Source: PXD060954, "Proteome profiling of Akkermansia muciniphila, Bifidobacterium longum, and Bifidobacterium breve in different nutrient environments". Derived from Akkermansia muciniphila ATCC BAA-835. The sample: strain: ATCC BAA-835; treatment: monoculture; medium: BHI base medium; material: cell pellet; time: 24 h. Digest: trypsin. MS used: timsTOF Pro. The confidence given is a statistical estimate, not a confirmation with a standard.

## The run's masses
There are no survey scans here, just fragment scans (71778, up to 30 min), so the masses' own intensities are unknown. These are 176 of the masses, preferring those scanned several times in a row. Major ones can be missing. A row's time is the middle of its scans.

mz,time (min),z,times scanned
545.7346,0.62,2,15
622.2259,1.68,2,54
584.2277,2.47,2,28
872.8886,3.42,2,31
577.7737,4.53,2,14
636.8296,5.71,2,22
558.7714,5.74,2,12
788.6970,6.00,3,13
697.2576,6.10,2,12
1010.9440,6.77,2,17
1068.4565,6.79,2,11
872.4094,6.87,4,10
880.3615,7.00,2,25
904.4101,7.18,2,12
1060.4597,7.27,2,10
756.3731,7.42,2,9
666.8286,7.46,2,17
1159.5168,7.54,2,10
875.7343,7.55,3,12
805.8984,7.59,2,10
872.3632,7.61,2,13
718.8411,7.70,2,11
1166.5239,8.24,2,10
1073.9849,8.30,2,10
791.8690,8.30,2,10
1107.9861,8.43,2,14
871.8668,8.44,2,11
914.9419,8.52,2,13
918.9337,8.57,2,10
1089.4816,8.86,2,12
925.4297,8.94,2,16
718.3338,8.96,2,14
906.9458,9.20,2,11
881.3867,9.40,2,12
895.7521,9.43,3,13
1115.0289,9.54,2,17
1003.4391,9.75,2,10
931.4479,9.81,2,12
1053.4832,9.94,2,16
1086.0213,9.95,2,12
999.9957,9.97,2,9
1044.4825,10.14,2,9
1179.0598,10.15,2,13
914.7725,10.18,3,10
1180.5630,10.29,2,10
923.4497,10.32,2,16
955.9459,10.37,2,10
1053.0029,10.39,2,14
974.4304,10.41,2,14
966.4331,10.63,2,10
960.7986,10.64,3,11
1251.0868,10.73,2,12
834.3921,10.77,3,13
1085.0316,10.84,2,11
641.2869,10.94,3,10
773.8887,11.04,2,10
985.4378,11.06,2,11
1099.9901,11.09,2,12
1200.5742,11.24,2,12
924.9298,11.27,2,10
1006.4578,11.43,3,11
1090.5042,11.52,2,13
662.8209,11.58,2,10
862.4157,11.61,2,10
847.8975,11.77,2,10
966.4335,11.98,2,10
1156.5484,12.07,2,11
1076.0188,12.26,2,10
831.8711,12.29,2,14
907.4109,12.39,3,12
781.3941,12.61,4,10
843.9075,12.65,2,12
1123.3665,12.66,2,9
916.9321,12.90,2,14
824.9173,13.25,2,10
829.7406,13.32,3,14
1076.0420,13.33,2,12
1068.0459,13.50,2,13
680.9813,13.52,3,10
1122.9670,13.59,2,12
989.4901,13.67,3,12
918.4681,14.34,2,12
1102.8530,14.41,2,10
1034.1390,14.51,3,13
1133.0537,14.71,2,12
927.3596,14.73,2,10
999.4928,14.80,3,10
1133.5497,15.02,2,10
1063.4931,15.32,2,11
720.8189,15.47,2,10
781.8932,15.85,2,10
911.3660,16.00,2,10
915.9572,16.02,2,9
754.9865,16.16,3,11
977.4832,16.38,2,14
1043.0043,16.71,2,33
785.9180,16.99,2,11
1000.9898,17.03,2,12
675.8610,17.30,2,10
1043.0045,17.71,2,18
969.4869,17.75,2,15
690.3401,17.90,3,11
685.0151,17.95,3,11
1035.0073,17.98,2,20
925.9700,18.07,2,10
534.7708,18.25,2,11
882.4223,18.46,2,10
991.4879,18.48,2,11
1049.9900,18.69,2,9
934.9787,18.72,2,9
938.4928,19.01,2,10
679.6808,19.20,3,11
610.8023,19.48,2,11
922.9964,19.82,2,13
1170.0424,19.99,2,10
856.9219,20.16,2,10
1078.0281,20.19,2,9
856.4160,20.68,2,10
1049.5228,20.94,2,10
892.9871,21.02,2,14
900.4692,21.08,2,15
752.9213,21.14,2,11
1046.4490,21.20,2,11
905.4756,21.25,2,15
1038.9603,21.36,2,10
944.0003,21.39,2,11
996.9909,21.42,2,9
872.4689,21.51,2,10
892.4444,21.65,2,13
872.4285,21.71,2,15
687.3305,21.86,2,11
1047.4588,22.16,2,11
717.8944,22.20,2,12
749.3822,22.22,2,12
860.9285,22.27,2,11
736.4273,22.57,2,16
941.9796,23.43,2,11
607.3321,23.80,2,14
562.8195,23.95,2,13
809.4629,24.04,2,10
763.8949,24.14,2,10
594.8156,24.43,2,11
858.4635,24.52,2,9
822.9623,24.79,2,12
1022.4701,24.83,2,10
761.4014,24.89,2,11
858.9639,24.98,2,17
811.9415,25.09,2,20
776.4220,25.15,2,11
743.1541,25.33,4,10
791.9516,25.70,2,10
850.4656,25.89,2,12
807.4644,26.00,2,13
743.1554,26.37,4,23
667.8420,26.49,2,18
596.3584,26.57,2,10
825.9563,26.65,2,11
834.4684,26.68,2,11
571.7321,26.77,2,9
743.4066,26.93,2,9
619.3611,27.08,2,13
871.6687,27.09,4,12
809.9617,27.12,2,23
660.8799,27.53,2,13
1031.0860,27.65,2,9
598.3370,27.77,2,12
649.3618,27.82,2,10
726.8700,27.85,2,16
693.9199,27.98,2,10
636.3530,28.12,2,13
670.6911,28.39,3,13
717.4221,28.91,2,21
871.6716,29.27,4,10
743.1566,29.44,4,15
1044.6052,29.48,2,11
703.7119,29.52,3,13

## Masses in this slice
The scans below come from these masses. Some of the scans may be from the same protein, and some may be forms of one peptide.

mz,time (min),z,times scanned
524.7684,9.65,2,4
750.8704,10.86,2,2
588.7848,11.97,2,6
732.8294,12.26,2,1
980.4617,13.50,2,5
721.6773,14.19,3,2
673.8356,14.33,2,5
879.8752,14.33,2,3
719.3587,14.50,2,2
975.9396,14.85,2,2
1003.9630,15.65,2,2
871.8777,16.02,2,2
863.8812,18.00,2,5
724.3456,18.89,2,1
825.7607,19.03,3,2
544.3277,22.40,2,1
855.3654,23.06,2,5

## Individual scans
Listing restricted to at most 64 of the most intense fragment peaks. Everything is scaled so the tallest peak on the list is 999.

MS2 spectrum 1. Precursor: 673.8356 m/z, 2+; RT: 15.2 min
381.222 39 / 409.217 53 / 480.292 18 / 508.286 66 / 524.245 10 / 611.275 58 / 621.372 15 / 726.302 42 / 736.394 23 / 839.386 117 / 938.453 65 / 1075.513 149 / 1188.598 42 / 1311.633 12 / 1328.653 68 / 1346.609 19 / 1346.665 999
Interpreted peaks: [(381.22, "a4"), (409.22, "b4"), (480.29, "a5"), (508.29, "b5"), (524.25, "y4"), (611.28, "y5"), (621.37, "b6"), (726.30, "y6"), (736.39, "b7"), (839.39, "y7"), (938.45, "y8"), (1075.51, "y9"), (1188.60, "y10"), (1346.67, "prec")]
Rank 1: GTLHVLDSSFDR - 99%
Source protein: Phosphoglucomutase/phosphomannomutase alpha/beta/alpha domain I (Amuc_0155, B2ULV5)

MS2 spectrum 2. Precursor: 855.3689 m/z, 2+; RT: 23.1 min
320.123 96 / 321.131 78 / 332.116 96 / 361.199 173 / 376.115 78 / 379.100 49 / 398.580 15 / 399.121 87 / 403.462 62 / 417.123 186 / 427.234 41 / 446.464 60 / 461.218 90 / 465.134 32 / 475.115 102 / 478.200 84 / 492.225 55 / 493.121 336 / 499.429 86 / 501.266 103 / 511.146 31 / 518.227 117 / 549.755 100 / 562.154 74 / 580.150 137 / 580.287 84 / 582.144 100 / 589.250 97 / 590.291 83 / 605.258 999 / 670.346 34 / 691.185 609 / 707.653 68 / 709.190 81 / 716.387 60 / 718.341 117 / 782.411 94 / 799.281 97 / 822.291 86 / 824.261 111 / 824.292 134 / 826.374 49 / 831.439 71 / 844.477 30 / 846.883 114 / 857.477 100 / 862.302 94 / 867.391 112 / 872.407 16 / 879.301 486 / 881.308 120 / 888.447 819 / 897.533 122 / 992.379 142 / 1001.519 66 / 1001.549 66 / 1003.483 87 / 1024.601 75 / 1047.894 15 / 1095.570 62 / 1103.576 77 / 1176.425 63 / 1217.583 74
Interpreted peaks: [(475.12, "b4-H2O"), (493.12, "b4"), (501.27, "y9 2+"), (562.15, "b5-H2O"), (580.15, "b5"), (605.26, "y5"), (691.19, "b6-H2O"), (709.19, "b6"), (718.34, "y6"), (822.29, "b7"), (831.44, "y7"), (879.30, "b8"), (888.45, "y8"), (992.38, "b9"), (1001.55, "y9"), (1217.58, "y11")]
Rank 1: C[+39.9949]MSMSELGIINDSNR - 60%
Source protein: Phosphoglucomutase/phosphomannomutase alpha/beta/alpha domain I (Amuc_0155, B2ULV5), if the peptide is right

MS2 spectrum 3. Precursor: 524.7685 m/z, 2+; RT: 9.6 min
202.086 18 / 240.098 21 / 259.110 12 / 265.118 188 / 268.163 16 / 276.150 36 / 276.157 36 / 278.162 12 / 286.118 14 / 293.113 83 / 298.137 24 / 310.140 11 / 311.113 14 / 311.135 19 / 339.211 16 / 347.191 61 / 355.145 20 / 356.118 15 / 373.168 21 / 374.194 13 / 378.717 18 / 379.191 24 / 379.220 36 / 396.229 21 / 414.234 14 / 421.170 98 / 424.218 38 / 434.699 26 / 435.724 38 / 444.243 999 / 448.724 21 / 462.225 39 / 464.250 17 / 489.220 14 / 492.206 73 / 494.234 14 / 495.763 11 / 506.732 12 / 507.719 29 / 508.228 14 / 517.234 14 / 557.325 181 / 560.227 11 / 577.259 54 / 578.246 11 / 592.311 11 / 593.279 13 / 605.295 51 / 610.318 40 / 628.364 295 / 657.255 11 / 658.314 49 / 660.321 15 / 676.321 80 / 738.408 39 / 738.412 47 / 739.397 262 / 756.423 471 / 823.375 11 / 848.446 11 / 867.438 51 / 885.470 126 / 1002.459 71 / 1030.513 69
Interpreted peaks: [(265.12, "a2"), (276.16, "y2"), (293.11, "b2"), (298.14, "int PAE"), (347.19, "y3"), (378.72, "y7 2+"), (421.17, "b3"), (444.24, "y4"), (492.21, "b4"), (557.33, "y5"), (605.30, "b5"), (628.36, "y6"), (738.41, "y7-H2O"), (739.40, "y7-NH3"), (756.42, "y7"), (885.47, "y8")]
Rank 1: YEQAIPAEK - 99%
Source protein: Phosphoglucomutase/phosphomannomutase alpha/beta/alpha domain I (Amuc_0155, B2ULV5)

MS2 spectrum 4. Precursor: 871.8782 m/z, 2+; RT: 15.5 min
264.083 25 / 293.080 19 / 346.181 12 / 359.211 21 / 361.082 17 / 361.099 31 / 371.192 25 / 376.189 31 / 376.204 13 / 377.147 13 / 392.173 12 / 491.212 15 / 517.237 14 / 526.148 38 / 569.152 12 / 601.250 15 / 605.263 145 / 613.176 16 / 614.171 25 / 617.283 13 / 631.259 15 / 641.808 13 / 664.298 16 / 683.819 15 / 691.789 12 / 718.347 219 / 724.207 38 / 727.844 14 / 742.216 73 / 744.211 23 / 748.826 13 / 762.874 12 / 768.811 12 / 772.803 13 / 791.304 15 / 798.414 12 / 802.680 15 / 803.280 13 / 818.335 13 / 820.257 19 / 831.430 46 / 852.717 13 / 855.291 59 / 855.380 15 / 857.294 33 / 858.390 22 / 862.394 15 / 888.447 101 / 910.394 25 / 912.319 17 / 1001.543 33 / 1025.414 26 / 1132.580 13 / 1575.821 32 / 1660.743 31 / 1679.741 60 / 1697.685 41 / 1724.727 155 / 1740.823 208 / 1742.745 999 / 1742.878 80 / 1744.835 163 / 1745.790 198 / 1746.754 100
Interpreted peaks: [(264.08, "a2"), (361.10, "b3-H2O"), (376.19, "y3"), (491.21, "y4"), (526.15, "b4"), (605.26, "y5"), (613.18, "b5"), (718.35, "y6"), (724.21, "b6-H2O"), (742.22, "b6"), (791.30, "b7-CH4SO"), (831.43, "y7"), (855.29, "b7"), (888.45, "y8"), (912.32, "b8"), (1001.54, "y9"), (1025.41, "b9"), (1742.75, "prec")]
Rank 1: C[+57.0215]MSM[+15.9949]SELGIINDSNR - 95%
Source protein: Phosphoglucomutase/phosphomannomutase alpha/beta/alpha domain I (Amuc_0155, B2ULV5)

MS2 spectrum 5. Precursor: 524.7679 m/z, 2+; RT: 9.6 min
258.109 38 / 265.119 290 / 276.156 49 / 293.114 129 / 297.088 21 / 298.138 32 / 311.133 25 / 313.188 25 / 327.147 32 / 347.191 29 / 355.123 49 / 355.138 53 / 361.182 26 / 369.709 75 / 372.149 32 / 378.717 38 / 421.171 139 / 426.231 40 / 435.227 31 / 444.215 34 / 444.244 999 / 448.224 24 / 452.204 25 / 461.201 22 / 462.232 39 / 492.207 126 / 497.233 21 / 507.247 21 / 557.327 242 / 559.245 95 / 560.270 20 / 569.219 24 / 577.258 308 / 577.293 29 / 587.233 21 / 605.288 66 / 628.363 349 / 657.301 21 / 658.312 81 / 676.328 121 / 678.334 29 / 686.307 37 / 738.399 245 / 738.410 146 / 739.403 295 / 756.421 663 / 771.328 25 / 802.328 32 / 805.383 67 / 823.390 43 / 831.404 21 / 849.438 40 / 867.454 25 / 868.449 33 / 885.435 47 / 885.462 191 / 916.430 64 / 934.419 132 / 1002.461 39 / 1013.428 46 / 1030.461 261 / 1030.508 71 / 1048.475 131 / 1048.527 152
The same precursor as scan 3 and at about the same time. Shared peaks include that scan's y2, y3, y4, y5, y6, y7, y7 2+ and y8.
Interpreted peaks: [(258.11, "int EQ"), (265.12, "a2"), (276.16, "y2"), (293.11, "b2"), (298.14, "int PAE"), (313.19, "int QAI"), (347.19, "y3"), (369.71, "y7-H2O 2+"), (378.72, "y7 2+"), (421.17, "b3"), (426.23, "y4-H2O"), (444.24, "y4"), (492.21, "b4"), (557.33, "y5"), (577.29, "a5"), (605.29, "b5"), (628.36, "y6"), (738.41, "y7-H2O"), (739.40, "y7-NH3"), (756.42, "y7"), (867.45, "y8-H2O"), (868.45, "y8-NH3"), (885.46, "y8"), (1048.53, "prec")]
Rank 1: YEQAIPAEK - 99%
Source protein: Phosphoglucomutase/phosphomannomutase alpha/beta/alpha domain I (Amuc_0155, B2ULV5)

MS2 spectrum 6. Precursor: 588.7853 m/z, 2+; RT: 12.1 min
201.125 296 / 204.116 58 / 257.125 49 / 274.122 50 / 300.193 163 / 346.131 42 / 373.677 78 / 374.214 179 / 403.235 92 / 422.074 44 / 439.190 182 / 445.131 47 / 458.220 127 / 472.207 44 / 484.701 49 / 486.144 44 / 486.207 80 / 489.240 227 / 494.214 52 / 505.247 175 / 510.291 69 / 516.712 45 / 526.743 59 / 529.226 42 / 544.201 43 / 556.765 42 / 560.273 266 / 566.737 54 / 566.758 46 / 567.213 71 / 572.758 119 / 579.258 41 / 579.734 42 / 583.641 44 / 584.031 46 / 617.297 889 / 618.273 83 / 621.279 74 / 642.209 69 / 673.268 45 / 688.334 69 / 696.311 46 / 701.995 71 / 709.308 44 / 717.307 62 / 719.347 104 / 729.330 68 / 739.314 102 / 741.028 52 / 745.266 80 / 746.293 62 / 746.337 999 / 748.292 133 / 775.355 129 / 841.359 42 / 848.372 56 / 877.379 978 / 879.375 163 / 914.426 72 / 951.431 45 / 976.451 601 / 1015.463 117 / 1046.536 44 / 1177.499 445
Interpreted peaks: [(201.13, "b2"), (300.19, "b3"), (373.68, "y8 2+"), (374.21, "y4"), (439.19, "y9 2+"), (472.21, "y5-NH3"), (489.24, "y5"), (560.27, "b5"), (617.30, "b6"), (688.33, "b7"), (746.34, "y8"), (877.38, "y9"), (976.45, "y10")]
Rank 1: SLVMEGADGAAR - 99%
Source protein: Phosphoglucomutase/phosphomannomutase alpha/beta/alpha domain I (Amuc_0155, B2ULV5)
Probably mixed in: HFSNMETHGVDWGSR, 3+, precursor 587.26. Ions: b4 486.21, y4 505.25, y6 719.35, b6 746.29

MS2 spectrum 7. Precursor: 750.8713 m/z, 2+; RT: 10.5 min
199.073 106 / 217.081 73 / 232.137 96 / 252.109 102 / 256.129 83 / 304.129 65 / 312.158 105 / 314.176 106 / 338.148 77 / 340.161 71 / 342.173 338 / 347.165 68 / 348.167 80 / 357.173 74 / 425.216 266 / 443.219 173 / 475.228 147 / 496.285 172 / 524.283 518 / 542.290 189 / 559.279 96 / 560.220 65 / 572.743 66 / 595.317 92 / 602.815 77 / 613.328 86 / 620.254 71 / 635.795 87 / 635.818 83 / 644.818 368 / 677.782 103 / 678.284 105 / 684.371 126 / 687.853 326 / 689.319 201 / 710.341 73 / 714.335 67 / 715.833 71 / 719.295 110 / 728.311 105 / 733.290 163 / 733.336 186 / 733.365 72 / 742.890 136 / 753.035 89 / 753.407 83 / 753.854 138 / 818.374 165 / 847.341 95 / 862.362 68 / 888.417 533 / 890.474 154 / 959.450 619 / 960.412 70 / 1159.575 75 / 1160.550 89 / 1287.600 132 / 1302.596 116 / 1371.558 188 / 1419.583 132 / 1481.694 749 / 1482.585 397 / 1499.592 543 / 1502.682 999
Interpreted peaks: [(232.14, "y2"), (342.17, "b3"), (347.17, "y3"), (425.22, "b4-H2O"), (443.22, "b4"), (475.23, "y4"), (524.28, "b5-H2O"), (542.29, "b5"), (595.32, "b6-H2O"), (613.33, "b6"), (635.80, "y12-NH3 2+"), (684.37, "b7"), (689.32, "y6"), (888.42, "y8"), (959.45, "y9"), (1159.58, "y11")]
Rank 1: NVQTVAAQDVQDGR - 99%
Source protein: Phosphoglucomutase/phosphomannomutase alpha/beta/alpha domain I (Amuc_0155, B2ULV5)

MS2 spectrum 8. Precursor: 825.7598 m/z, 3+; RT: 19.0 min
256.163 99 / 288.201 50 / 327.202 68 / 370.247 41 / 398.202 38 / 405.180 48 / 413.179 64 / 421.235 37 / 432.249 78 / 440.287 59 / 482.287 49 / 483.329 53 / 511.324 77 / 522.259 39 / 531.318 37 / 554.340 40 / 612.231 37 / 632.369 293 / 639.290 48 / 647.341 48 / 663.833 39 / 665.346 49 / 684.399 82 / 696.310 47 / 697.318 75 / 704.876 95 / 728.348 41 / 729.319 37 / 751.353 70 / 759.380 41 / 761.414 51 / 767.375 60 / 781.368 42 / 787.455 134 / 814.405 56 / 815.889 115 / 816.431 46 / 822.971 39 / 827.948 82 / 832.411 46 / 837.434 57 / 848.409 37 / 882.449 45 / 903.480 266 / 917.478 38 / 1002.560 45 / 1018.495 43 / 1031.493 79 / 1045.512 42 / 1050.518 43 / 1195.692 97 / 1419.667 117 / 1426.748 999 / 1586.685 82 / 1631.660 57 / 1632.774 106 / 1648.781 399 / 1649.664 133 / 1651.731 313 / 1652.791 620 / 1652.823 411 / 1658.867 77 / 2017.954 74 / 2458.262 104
Interpreted peaks: [(256.16, "b3"), (288.20, "y2"), (327.20, "int AALA"), (432.25, "y4"), (440.29, "b5"), (483.33, "a6"), (511.32, "b6"), (531.32, "y5"), (632.37, "y6"), (639.29, "int PPTEVD"), (665.35, "y13 2+"), (704.88, "y14-H2O 2+"), (761.41, "b8"), (814.41, "y16 2+"), (903.48, "y9"), (917.48, "b10-H2O"), (1002.56, "y10"), (1018.50, "y20 2+"), (1031.49, "b11-H2O"), (1045.51, "y21-NH3 2+"), (1426.75, "y14"), (2017.95, "y20-H2O")]
Rank 1: IAALAASYSSNPPTEVDGVTVSGIR - 99%
Source protein: Phosphoglucomutase/phosphomannomutase alpha/beta/alpha domain I (Amuc_0155, B2ULV5)

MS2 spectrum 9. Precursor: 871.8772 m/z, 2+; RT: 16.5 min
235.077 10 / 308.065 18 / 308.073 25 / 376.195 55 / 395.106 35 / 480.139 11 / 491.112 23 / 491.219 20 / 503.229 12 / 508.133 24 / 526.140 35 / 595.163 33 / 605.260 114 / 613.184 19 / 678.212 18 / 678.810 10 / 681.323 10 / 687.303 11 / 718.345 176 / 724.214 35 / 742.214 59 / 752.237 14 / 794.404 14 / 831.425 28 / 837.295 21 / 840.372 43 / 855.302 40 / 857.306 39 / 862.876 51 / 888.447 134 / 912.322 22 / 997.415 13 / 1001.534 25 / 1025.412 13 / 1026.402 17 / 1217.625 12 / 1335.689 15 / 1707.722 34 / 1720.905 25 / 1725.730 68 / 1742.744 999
The same precursor as scan 4. A modification may sit on another residue here, which would move the fragments between the two sites. The peaks in common include scan 4's b9, y3, y4, y5, y6, y7, y8 and y9.
Interpreted peaks: [(308.07, "b2"), (376.20, "y3"), (395.11, "b3"), (491.22, "y4"), (508.13, "b4-H2O"), (526.14, "b4"), (595.16, "b5-H2O"), (605.26, "y5"), (613.18, "b5"), (718.35, "y6"), (724.21, "b6-H2O"), (742.21, "b6"), (831.43, "y7"), (837.30, "b7-H2O"), (855.30, "b7"), (862.88, "prec-H2O 2+"), (888.45, "y8"), (912.32, "b8"), (997.42, "a9"), (1001.53, "y9"), (1025.41, "b9"), (1217.63, "y11"), (1742.74, "prec")]
Rank 1: C[+57.0215]M[+15.9949]SMSELGIINDSNR - 98%
Source protein: Phosphoglucomutase/phosphomannomutase alpha/beta/alpha domain I (Amuc_0155, B2ULV5)

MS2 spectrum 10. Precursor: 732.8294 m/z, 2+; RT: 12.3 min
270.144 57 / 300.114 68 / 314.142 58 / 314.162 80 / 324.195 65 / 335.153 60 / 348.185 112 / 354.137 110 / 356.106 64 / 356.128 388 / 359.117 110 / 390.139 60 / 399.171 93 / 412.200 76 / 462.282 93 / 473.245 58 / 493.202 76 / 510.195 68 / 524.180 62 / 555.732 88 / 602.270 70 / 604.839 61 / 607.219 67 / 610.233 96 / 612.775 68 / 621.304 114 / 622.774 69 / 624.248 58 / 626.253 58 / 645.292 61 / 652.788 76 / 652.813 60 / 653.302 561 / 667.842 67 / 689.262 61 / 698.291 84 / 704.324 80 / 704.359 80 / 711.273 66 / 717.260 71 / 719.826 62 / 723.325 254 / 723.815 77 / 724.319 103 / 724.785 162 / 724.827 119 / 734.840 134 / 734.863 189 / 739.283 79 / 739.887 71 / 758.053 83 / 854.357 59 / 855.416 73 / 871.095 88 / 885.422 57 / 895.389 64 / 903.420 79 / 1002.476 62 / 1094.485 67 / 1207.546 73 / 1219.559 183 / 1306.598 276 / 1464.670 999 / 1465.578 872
Interpreted peaks: none made
Rank 1: no peptide assigned

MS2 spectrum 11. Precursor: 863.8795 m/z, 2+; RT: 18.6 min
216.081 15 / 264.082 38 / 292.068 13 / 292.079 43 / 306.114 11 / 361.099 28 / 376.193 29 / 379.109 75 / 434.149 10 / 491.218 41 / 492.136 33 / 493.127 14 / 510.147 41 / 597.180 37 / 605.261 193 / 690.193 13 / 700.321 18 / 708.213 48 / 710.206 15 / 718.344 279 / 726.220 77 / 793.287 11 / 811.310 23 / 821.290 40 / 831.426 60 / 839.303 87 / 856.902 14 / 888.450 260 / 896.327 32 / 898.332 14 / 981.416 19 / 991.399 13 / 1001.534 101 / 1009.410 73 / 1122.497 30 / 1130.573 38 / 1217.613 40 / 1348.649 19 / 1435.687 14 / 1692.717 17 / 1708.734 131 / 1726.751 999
Compared with scan 9, this peptide measures about 16.00 Da lighter. Recurring here: scan 9's y3, y4, y5, y6, y7, y8, y9 and y11. Moved by the same mass: scan 9's b2 to 292.08, b3 to 379.11, b4 to 510.15, b5 to 597.18, b6 to 726.22.
Interpreted peaks: [(264.08, "a2"), (292.08, "b2"), (361.10, "b3-H2O"), (376.19, "y3"), (379.11, "b3"), (491.22, "y4"), (492.14, "b4-H2O"), (510.15, "b4"), (597.18, "b5"), (605.26, "y5"), (708.21, "b6-H2O"), (718.34, "y6"), (726.22, "b6"), (811.31, "a7"), (821.29, "b7-H2O"), (831.43, "y7"), (839.30, "b7"), (888.45, "y8"), (896.33, "b8"), (981.42, "a9"), (991.40, "b9-H2O"), (1001.53, "y9"), (1009.41, "b9"), (1122.50, "b10"), (1130.57, "y10"), (1217.61, "y11"), (1348.65, "y12"), (1435.69, "y13"), (1726.75, "prec")]
Rank 1: C[+57.0215]MSMSELGIINDSNR - 99%
Source protein: Phosphoglucomutase/phosphomannomutase alpha/beta/alpha domain I (Amuc_0155, B2ULV5)

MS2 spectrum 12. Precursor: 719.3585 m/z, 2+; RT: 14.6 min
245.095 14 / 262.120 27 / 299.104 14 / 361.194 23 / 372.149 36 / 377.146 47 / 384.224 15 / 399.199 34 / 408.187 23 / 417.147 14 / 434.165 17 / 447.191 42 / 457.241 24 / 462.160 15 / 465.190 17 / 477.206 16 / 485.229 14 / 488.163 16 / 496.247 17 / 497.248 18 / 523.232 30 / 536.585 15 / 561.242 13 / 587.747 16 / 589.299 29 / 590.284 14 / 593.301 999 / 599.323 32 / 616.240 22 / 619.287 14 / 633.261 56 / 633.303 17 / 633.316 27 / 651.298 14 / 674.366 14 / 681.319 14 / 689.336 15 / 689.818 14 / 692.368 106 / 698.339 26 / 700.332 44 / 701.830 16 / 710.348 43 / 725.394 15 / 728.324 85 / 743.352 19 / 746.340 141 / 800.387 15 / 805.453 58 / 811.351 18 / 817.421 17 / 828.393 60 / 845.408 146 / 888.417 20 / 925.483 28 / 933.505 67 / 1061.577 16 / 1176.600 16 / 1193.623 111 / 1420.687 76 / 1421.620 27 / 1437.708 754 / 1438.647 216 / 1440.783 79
Interpreted peaks: [(245.10, "b2-NH3"), (262.12, "b2"), (372.15, "int DGAQ"), (377.15, "b3"), (399.20, "y3"), (417.15, "b4-NH3"), (434.17, "b4"), (496.25, "y4"), (593.30, "y5"), (616.24, "b6-NH3"), (633.26, "b6"), (674.37, "y6-H2O"), (692.37, "y6"), (710.35, "prec-H2O 2+"), (728.32, "b7-H2O"), (746.34, "b7"), (805.45, "y7"), (817.42, "a8"), (828.39, "b8-NH3"), (845.41, "b8"), (933.51, "y8"), (1061.58, "y10"), (1176.60, "b11"), (1437.71, "prec")]
Rank 1: FNDGAQLVPPHDK - 99%
Source protein: Phosphoglucomutase/phosphomannomutase alpha/beta/alpha domain I (Amuc_0155, B2ULV5)

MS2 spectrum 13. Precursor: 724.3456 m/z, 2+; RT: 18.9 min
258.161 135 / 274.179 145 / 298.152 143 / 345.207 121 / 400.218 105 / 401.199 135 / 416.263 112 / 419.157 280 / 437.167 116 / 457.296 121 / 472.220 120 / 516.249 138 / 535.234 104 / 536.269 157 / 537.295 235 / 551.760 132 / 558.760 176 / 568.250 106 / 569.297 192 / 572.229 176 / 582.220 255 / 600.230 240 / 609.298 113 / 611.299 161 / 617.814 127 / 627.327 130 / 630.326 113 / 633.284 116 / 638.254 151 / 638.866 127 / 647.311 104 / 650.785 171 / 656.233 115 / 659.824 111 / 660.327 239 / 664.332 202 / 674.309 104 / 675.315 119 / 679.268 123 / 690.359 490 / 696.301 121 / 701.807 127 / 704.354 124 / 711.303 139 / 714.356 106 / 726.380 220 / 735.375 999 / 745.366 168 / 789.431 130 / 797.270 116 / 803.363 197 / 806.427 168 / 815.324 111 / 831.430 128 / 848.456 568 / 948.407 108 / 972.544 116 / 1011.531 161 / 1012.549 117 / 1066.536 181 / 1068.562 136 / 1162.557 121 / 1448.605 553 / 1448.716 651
Interpreted peaks: [(419.16, "b4-H2O"), (437.17, "b4"), (582.22, "b5-H2O"), (600.23, "b5"), (647.31, "y5-NH3"), (659.82, "y11 2+"), (664.33, "y5"), (735.38, "y6"), (831.43, "y7-NH3"), (848.46, "y7"), (1011.53, "y8"), (1068.56, "y9")]
Rank 1: ESYGYLAQDFVR - 99%
Source protein: Phosphoglucomutase/phosphomannomutase alpha/beta/alpha domain I (Amuc_0155, B2ULV5)

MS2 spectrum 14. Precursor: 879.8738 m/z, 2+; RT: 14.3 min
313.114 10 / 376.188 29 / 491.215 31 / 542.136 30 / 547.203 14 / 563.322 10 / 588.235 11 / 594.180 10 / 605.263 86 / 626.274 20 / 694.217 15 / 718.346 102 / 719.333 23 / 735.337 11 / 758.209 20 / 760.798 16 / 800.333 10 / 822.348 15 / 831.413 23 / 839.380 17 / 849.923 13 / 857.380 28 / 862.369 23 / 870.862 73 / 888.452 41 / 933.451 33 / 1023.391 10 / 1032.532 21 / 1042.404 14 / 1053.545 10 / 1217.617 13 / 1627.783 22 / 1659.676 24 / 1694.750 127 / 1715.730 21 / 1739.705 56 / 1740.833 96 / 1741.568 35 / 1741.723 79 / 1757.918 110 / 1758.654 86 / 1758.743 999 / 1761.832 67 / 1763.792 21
Compared with scan 4, this peptide measures about 15.99 Da heavier. The peaks in common include scan 4's y3, y4, y5, y6, y7 and y8. Shifted by that mass: that scan's b4 to 542.14, b6 to 758.21.
Interpreted peaks: [(376.19, "y3"), (491.22, "y4"), (542.14, "b4"), (588.24, "y5-NH3"), (605.26, "y5"), (694.22, "b6-CH4SO"), (718.35, "y6"), (758.21, "b6"), (831.41, "y7"), (870.86, "prec-H2O 2+"), (888.45, "y8"), (1023.39, "b9-H2O"), (1217.62, "y11"), (1758.74, "prec")]
Rank 1: C[+57.0215]M[+15.9949]SM[+15.9949]SELGIINDSNR - 99%
Source protein: Phosphoglucomutase/phosphomannomutase alpha/beta/alpha domain I (Amuc_0155, B2ULV5)

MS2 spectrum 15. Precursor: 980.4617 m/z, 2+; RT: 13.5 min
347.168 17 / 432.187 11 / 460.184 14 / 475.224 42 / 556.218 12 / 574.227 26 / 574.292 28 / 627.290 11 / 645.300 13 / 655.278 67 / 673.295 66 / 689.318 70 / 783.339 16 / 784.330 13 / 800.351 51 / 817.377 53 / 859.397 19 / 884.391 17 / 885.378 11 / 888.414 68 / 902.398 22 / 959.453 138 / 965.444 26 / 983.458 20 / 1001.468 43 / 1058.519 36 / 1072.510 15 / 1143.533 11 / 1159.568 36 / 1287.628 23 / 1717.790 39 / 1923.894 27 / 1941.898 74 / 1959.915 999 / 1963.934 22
Relative to scan 7, this peptide measures about 459.18 Da heavier. Recurring here: that scan's y3, y4, y6, y8, y9 and y11. Shifted by that mass: scan 7's b4 to 902.40 (b8 here), b5 to 1001.47 (b9 here), b6 to 1072.51 (b10 here), b7 to 1143.53 (b11 here).
Interpreted peaks: [(347.17, "y3"), (432.19, "a4"), (460.18, "b4"), (475.22, "y4"), (556.22, "b5-H2O"), (574.23, "b5"), (574.29, "y5"), (645.30, "a6"), (655.28, "b6-H2O"), (673.30, "b6"), (689.32, "y6"), (783.34, "b7-H2O"), (784.33, "b7-NH3"), (800.35, "y7-NH3"), (817.38, "y7"), (859.40, "y16 2+"), (884.39, "b8-H2O"), (885.38, "b8-NH3"), (888.41, "y8"), (902.40, "b8"), (959.45, "y9"), (983.46, "b9-H2O"), (1001.47, "b9"), (1058.52, "y10"), (1072.51, "b10"), (1143.53, "b11"), (1159.57, "y11"), (1287.63, "y12"), (1717.79, "y16"), (1959.92, "prec")]
Rank 1: ELGC[+57.0215]NVQTVAAQDVQDGR - 99%
Source protein: Phosphoglucomutase/phosphomannomutase alpha/beta/alpha domain I (Amuc_0155, B2ULV5)

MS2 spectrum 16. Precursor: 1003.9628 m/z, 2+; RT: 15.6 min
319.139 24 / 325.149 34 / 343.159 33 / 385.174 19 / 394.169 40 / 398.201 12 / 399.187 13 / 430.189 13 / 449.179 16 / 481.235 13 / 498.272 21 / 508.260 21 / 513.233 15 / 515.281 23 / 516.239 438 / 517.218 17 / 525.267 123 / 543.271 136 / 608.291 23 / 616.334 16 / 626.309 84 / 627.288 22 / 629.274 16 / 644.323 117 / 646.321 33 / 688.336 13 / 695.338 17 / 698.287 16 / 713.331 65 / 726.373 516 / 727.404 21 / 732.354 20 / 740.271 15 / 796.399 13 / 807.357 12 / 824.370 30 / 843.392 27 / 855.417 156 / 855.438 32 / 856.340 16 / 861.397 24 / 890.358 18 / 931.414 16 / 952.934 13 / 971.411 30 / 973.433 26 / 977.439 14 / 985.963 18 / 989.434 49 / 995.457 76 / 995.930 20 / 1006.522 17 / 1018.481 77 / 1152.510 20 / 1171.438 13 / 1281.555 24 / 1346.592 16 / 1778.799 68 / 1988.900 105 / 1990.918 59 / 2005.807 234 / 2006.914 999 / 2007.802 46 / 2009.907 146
Interpreted peaks: [(325.15, "b3-H2O"), (343.16, "b3"), (430.19, "b4"), (515.28, "a5"), (516.24, "y4"), (525.27, "b5-H2O"), (543.27, "b5"), (626.31, "b6-H2O"), (627.29, "b6-NH3"), (644.32, "b6"), (726.37, "y6"), (824.37, "y14-NH3 2+"), (855.42, "y7"), (989.43, "b9"), (995.46, "prec-NH3 2+"), (1018.48, "y8"), (1152.51, "b10"), (1281.56, "b11"), (1778.80, "y15"), (2006.91, "prec")]
Rank 1: EVNSLTSEEYEPLPEDR - 99%
Source protein: Phosphoglucomutase/phosphomannomutase alpha/beta/alpha domain I (Amuc_0155, B2ULV5)

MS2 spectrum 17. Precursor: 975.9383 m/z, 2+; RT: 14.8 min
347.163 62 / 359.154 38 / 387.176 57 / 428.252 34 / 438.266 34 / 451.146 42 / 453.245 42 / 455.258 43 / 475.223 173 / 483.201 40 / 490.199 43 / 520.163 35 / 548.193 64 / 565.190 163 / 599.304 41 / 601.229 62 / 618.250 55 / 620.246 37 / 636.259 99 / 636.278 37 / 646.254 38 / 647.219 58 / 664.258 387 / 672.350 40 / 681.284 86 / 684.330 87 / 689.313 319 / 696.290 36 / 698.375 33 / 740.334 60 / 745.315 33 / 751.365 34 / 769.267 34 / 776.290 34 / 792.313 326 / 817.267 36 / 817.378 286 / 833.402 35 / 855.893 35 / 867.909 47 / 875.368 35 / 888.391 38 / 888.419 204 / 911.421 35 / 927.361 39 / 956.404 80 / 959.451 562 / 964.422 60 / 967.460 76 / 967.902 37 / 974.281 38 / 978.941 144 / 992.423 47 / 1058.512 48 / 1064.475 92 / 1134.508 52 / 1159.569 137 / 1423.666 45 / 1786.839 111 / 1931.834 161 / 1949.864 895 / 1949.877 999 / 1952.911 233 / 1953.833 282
Compared with scan 15, this peptide measures about 9.05 Da lighter. Recurring here: scan 15's y3, y4, y6, y7, y8, y9, y10 and y11. Moved by the same mass: that scan's b4 to 451.15, b5 to 565.19, b6 to 664.26, b9 to 992.42, b11 to 1134.51.
Interpreted peaks: [(347.16, "y3"), (428.25, "int VQTV"), (451.15, "b4"), (475.22, "y4"), (565.19, "b5"), (636.26, "a6"), (646.25, "b6-H2O"), (664.26, "b6"), (689.31, "y6"), (792.31, "b7"), (817.38, "y7"), (875.37, "b8-H2O"), (888.42, "y8"), (911.42, "y17 2+"), (959.45, "y9"), (992.42, "b9"), (1058.51, "y10"), (1134.51, "b11"), (1159.57, "y11")]
Rank 1: ELGC[+47.9847]NVQTVAAQDVQDGR - 85%
Source protein: Phosphoglucomutase/phosphomannomutase alpha/beta/alpha domain I (Amuc_0155, B2ULV5)

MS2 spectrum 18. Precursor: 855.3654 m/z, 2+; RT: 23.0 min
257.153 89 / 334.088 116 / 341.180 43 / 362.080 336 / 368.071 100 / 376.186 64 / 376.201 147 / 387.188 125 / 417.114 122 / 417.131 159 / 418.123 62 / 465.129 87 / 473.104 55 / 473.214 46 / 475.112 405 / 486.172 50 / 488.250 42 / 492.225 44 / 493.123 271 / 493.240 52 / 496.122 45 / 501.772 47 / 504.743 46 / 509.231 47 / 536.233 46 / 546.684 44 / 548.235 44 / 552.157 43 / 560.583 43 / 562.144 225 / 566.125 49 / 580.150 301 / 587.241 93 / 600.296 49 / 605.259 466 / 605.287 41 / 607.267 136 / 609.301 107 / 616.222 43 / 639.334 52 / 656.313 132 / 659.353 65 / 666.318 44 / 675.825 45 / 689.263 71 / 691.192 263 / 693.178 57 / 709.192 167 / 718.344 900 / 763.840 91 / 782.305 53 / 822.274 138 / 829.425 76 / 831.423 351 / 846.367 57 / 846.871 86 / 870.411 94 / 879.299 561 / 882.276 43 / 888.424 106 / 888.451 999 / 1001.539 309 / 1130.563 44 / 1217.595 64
Relative to scan 11, the neutral mass is about 17.03 Da lighter. Recurring here: that scan's y3, y5, y6, y7, y8, y9, y10 and y11. Shifted by that mass: scan 11's b3 to 362.08, b4 to 493.12, b5 to 580.15, b6 to 709.19, b7 to 822.27.
Interpreted peaks: [(334.09, "a3"), (362.08, "b3"), (376.19, "y3"), (473.21, "y4-H2O"), (475.11, "b4-H2O"), (493.12, "b4"), (552.16, "a5"), (562.14, "b5-H2O"), (580.15, "b5"), (587.24, "y5-H2O"), (600.30, "y11-H2O 2+"), (605.26, "y5"), (609.30, "y11 2+"), (666.32, "y12-NH3 2+"), (691.19, "b6-H2O"), (709.19, "b6"), (718.34, "y6"), (822.27, "b7"), (831.42, "y7"), (846.37, "prec-H2O 2+"), (846.87, "prec-H2O 2+ M+1"), (879.30, "b8"), (888.45, "y8"), (1001.54, "y9"), (1130.56, "y10"), (1217.60, "y11")]
Rank 1: C[+39.9949]MSMSELGIINDSNR - 70%
Source protein: Phosphoglucomutase/phosphomannomutase alpha/beta/alpha domain I (Amuc_0155, B2ULV5), if the peptide is right

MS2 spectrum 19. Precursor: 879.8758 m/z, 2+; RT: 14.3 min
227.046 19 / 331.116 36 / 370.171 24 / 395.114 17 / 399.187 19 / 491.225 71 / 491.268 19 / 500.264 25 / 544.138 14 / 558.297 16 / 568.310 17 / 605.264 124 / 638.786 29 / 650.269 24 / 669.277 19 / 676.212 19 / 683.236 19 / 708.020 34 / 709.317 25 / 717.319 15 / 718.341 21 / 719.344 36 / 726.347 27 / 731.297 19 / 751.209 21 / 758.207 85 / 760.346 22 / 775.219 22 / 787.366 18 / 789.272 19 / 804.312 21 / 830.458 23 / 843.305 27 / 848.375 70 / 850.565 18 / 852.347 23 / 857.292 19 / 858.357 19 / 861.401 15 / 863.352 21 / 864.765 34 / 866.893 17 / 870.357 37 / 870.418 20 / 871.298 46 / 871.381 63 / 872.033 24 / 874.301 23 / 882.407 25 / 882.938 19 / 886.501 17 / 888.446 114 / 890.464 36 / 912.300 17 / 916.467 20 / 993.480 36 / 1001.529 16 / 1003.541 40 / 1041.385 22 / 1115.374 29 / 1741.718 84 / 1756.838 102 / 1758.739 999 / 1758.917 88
The same precursor as scan 14 and at about the same time. The peaks in common include scan 14's b6, y4, y5, y6 and y8.
Interpreted peaks: [(491.23, "y4"), (605.26, "y5"), (717.32, "y13-H2O 2+"), (718.34, "y6"), (726.35, "y13 2+"), (758.21, "b6"), (871.30, "b7"), (888.45, "y8"), (1001.53, "y9"), (1041.39, "b9"), (1758.74, "prec")]
Rank 1: C[+57.0215]M[+15.9949]SM[+15.9949]SELGIINDSNR - 90%
Source protein: Phosphoglucomutase/phosphomannomutase alpha/beta/alpha domain I (Amuc_0155, B2ULV5)

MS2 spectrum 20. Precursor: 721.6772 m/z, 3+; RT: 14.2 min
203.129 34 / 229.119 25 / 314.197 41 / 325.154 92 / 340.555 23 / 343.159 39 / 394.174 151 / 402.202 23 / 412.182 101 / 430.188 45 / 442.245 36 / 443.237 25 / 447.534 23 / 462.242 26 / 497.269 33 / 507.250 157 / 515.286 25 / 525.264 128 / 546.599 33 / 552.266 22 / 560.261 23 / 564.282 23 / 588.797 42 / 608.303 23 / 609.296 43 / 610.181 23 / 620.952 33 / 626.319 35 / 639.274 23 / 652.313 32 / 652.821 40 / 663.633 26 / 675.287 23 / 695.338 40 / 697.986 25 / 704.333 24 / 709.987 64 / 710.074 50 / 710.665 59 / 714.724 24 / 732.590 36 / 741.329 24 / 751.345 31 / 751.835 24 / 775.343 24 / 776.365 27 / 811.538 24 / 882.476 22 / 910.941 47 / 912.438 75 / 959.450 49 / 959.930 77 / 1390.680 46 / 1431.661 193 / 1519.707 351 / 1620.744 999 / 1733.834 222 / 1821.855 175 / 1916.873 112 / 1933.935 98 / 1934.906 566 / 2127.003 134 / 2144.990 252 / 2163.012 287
Compared with scan 16, this peptide measures about 156.10 Da heavier. Shared peaks include that scan's b3 and b4. Shifted by that mass: that scan's y6 to 882.48 (y7 here), y15 to 1934.91 (y16 here).
Interpreted peaks: [(229.12, "b2"), (314.20, "y2-NH3"), (325.15, "b3-H2O"), (343.16, "b3"), (412.18, "b4-H2O"), (430.19, "b4"), (525.26, "b5-H2O"), (552.27, "int PLPED"), (626.32, "b6-H2O"), (652.31, "y10 2+"), (751.35, "y12-H2O 2+"), (751.84, "y12-NH3 2+"), (882.48, "y7"), (910.94, "y15 2+"), (959.45, "y16-NH3 2+"), (1519.71, "y12"), (1620.74, "y13"), (1733.83, "y14"), (1916.87, "y16-H2O"), (1934.91, "y16"), (2163.01, "prec")]
Rank 1: EVNSLTSEEYEPLPEDRR - 90%
Source protein: Phosphoglucomutase/phosphomannomutase alpha/beta/alpha domain I (Amuc_0155, B2ULV5)

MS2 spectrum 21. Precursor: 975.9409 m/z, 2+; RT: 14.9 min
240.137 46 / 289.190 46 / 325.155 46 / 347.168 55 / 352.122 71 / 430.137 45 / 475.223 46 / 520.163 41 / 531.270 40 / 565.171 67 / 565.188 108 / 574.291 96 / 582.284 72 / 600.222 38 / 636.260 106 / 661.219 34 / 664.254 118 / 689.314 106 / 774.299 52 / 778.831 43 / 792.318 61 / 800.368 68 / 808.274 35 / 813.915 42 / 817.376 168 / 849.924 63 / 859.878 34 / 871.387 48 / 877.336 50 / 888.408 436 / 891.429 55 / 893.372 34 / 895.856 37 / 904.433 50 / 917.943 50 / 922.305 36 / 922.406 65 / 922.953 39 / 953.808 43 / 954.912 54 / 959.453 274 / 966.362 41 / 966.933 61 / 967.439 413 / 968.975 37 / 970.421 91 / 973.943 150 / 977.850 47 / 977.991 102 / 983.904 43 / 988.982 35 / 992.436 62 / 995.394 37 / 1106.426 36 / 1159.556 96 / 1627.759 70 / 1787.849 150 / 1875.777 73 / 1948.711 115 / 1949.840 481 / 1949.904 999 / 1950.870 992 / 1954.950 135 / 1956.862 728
Same precursor as scan 17 and at about the same time. Recurring here: scan 17's b9, y3, y4, y6, y7, y8, y9 and y11.
Interpreted peaks: [(347.17, "y3"), (475.22, "y4"), (565.19, "b5"), (574.29, "y5"), (636.26, "a6"), (664.25, "b6"), (689.31, "y6"), (774.30, "b7-H2O"), (792.32, "b7"), (800.37, "y7-NH3"), (817.38, "y7"), (871.39, "y8-NH3"), (888.41, "y8"), (893.37, "b8"), (959.45, "y9"), (966.93, "prec-H2O 2+"), (967.44, "prec-NH3 2+"), (992.44, "b9"), (1159.56, "y11"), (1950.87, "prec")]
Rank 1: ELGC[+47.9847]NVQTVAAQDVQDGR - 85%
Source protein: Phosphoglucomutase/phosphomannomutase alpha/beta/alpha domain I (Amuc_0155, B2ULV5)

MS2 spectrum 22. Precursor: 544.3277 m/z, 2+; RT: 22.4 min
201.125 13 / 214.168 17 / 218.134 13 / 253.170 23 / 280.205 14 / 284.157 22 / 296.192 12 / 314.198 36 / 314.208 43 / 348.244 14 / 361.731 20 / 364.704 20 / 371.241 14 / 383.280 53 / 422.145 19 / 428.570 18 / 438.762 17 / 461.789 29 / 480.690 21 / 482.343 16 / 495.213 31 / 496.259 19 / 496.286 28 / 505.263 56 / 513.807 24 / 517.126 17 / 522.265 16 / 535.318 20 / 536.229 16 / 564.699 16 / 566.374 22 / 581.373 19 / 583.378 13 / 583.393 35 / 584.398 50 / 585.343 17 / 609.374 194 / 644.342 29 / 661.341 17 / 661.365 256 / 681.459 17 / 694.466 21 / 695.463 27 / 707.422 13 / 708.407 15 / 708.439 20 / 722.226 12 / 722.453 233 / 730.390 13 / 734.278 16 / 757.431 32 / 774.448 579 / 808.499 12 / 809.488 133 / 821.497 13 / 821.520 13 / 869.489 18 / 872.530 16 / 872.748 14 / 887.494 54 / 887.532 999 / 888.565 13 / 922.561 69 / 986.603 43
Interpreted peaks: [(201.13, "b2"), (296.19, "b3-H2O"), (314.21, "b3"), (461.79, "b8 2+"), (482.34, "int VLLR"), (496.29, "int LRPE"), (505.26, "y4"), (535.32, "prec-H2O 2+"), (566.37, "b5-NH3"), (583.39, "b5"), (644.34, "y5-NH3"), (661.37, "y5"), (757.43, "y6-NH3"), (774.45, "y6"), (809.49, "b7"), (887.53, "y7"), (922.56, "b8"), (986.60, "y8")]
Rank 1: TVLLRPELF - 99%
Source protein: Phosphoglucomutase/phosphomannomutase alpha/beta/alpha domain I (Amuc_0155, B2ULV5)

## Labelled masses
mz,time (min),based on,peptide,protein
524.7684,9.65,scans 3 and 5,YEQAIPAEK,Phosphoglucomutase/phosphomannomutase alpha/beta/alpha domain I (B2ULV5)
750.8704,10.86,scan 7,NVQTVAAQDVQDGR,Phosphoglucomutase/phosphomannomutase alpha/beta/alpha domain I (B2ULV5)
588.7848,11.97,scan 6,SLVMEGADGAAR,Phosphoglucomutase/phosphomannomutase alpha/beta/alpha domain I (B2ULV5)
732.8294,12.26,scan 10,unlabelled,-
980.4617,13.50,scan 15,ELGC[+57.0215]NVQTVAAQDVQDGR,Phosphoglucomutase/phosphomannomutase alpha/beta/alpha domain I (B2ULV5)
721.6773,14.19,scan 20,EVNSLTSEEYEPLPEDRR,Phosphoglucomutase/phosphomannomutase alpha/beta/alpha domain I (B2ULV5)
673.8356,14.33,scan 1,GTLHVLDSSFDR,Phosphoglucomutase/phosphomannomutase alpha/beta/alpha domain I (B2ULV5)
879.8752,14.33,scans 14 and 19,C[+57.0215]M[+15.9949]SM[+15.9949]SELGIINDSNR,Phosphoglucomutase/phosphomannomutase alpha/beta/alpha domain I (B2ULV5)
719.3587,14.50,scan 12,FNDGAQLVPPHDK,Phosphoglucomutase/phosphomannomutase alpha/beta/alpha domain I (B2ULV5)
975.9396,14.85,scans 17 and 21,ELGC[+47.9847]NVQTVAAQDVQDGR,Phosphoglucomutase/phosphomannomutase alpha/beta/alpha domain I (B2ULV5)
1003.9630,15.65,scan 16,EVNSLTSEEYEPLPEDR,Phosphoglucomutase/phosphomannomutase alpha/beta/alpha domain I (B2ULV5)
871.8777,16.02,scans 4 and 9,C[+57.0215]M[+15.9949]SMSELGIINDSNR,Phosphoglucomutase/phosphomannomutase alpha/beta/alpha domain I (B2ULV5)
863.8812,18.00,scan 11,C[+57.0215]MSMSELGIINDSNR,Phosphoglucomutase/phosphomannomutase alpha/beta/alpha domain I (B2ULV5)
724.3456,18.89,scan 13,ESYGYLAQDFVR,Phosphoglucomutase/phosphomannomutase alpha/beta/alpha domain I (B2ULV5)
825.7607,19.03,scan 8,IAALAASYSSNPPTEVDGVTVSGIR,Phosphoglucomutase/phosphomannomutase alpha/beta/alpha domain I (B2ULV5)
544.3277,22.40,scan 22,TVLLRPELF,Phosphoglucomutase/phosphomannomutase alpha/beta/alpha domain I (B2ULV5)
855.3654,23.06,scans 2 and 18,C[+39.9949]MSMSELGIINDSNR (uncertain),"Phosphoglucomutase/phosphomannomutase alpha/beta/alpha domain I (B2ULV5), if the peptide is right"

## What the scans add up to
- Scans 1, 3, 4, 5, 6, 7, 8, 9, 11, 12, 13, 14, 15, 16, 17, 19, 20, 21 and 22: 12 peptides of Phosphoglucomutase/phosphomannomutase alpha/beta/alpha domain I (Amuc_0155, B2ULV5). These scans cover residues 210-222, 227-256, 264-272, 298-315, 383-397, 440-448, 477-488 and 533-569 of its 651 residues. Scans 2 and 18 may belong here too.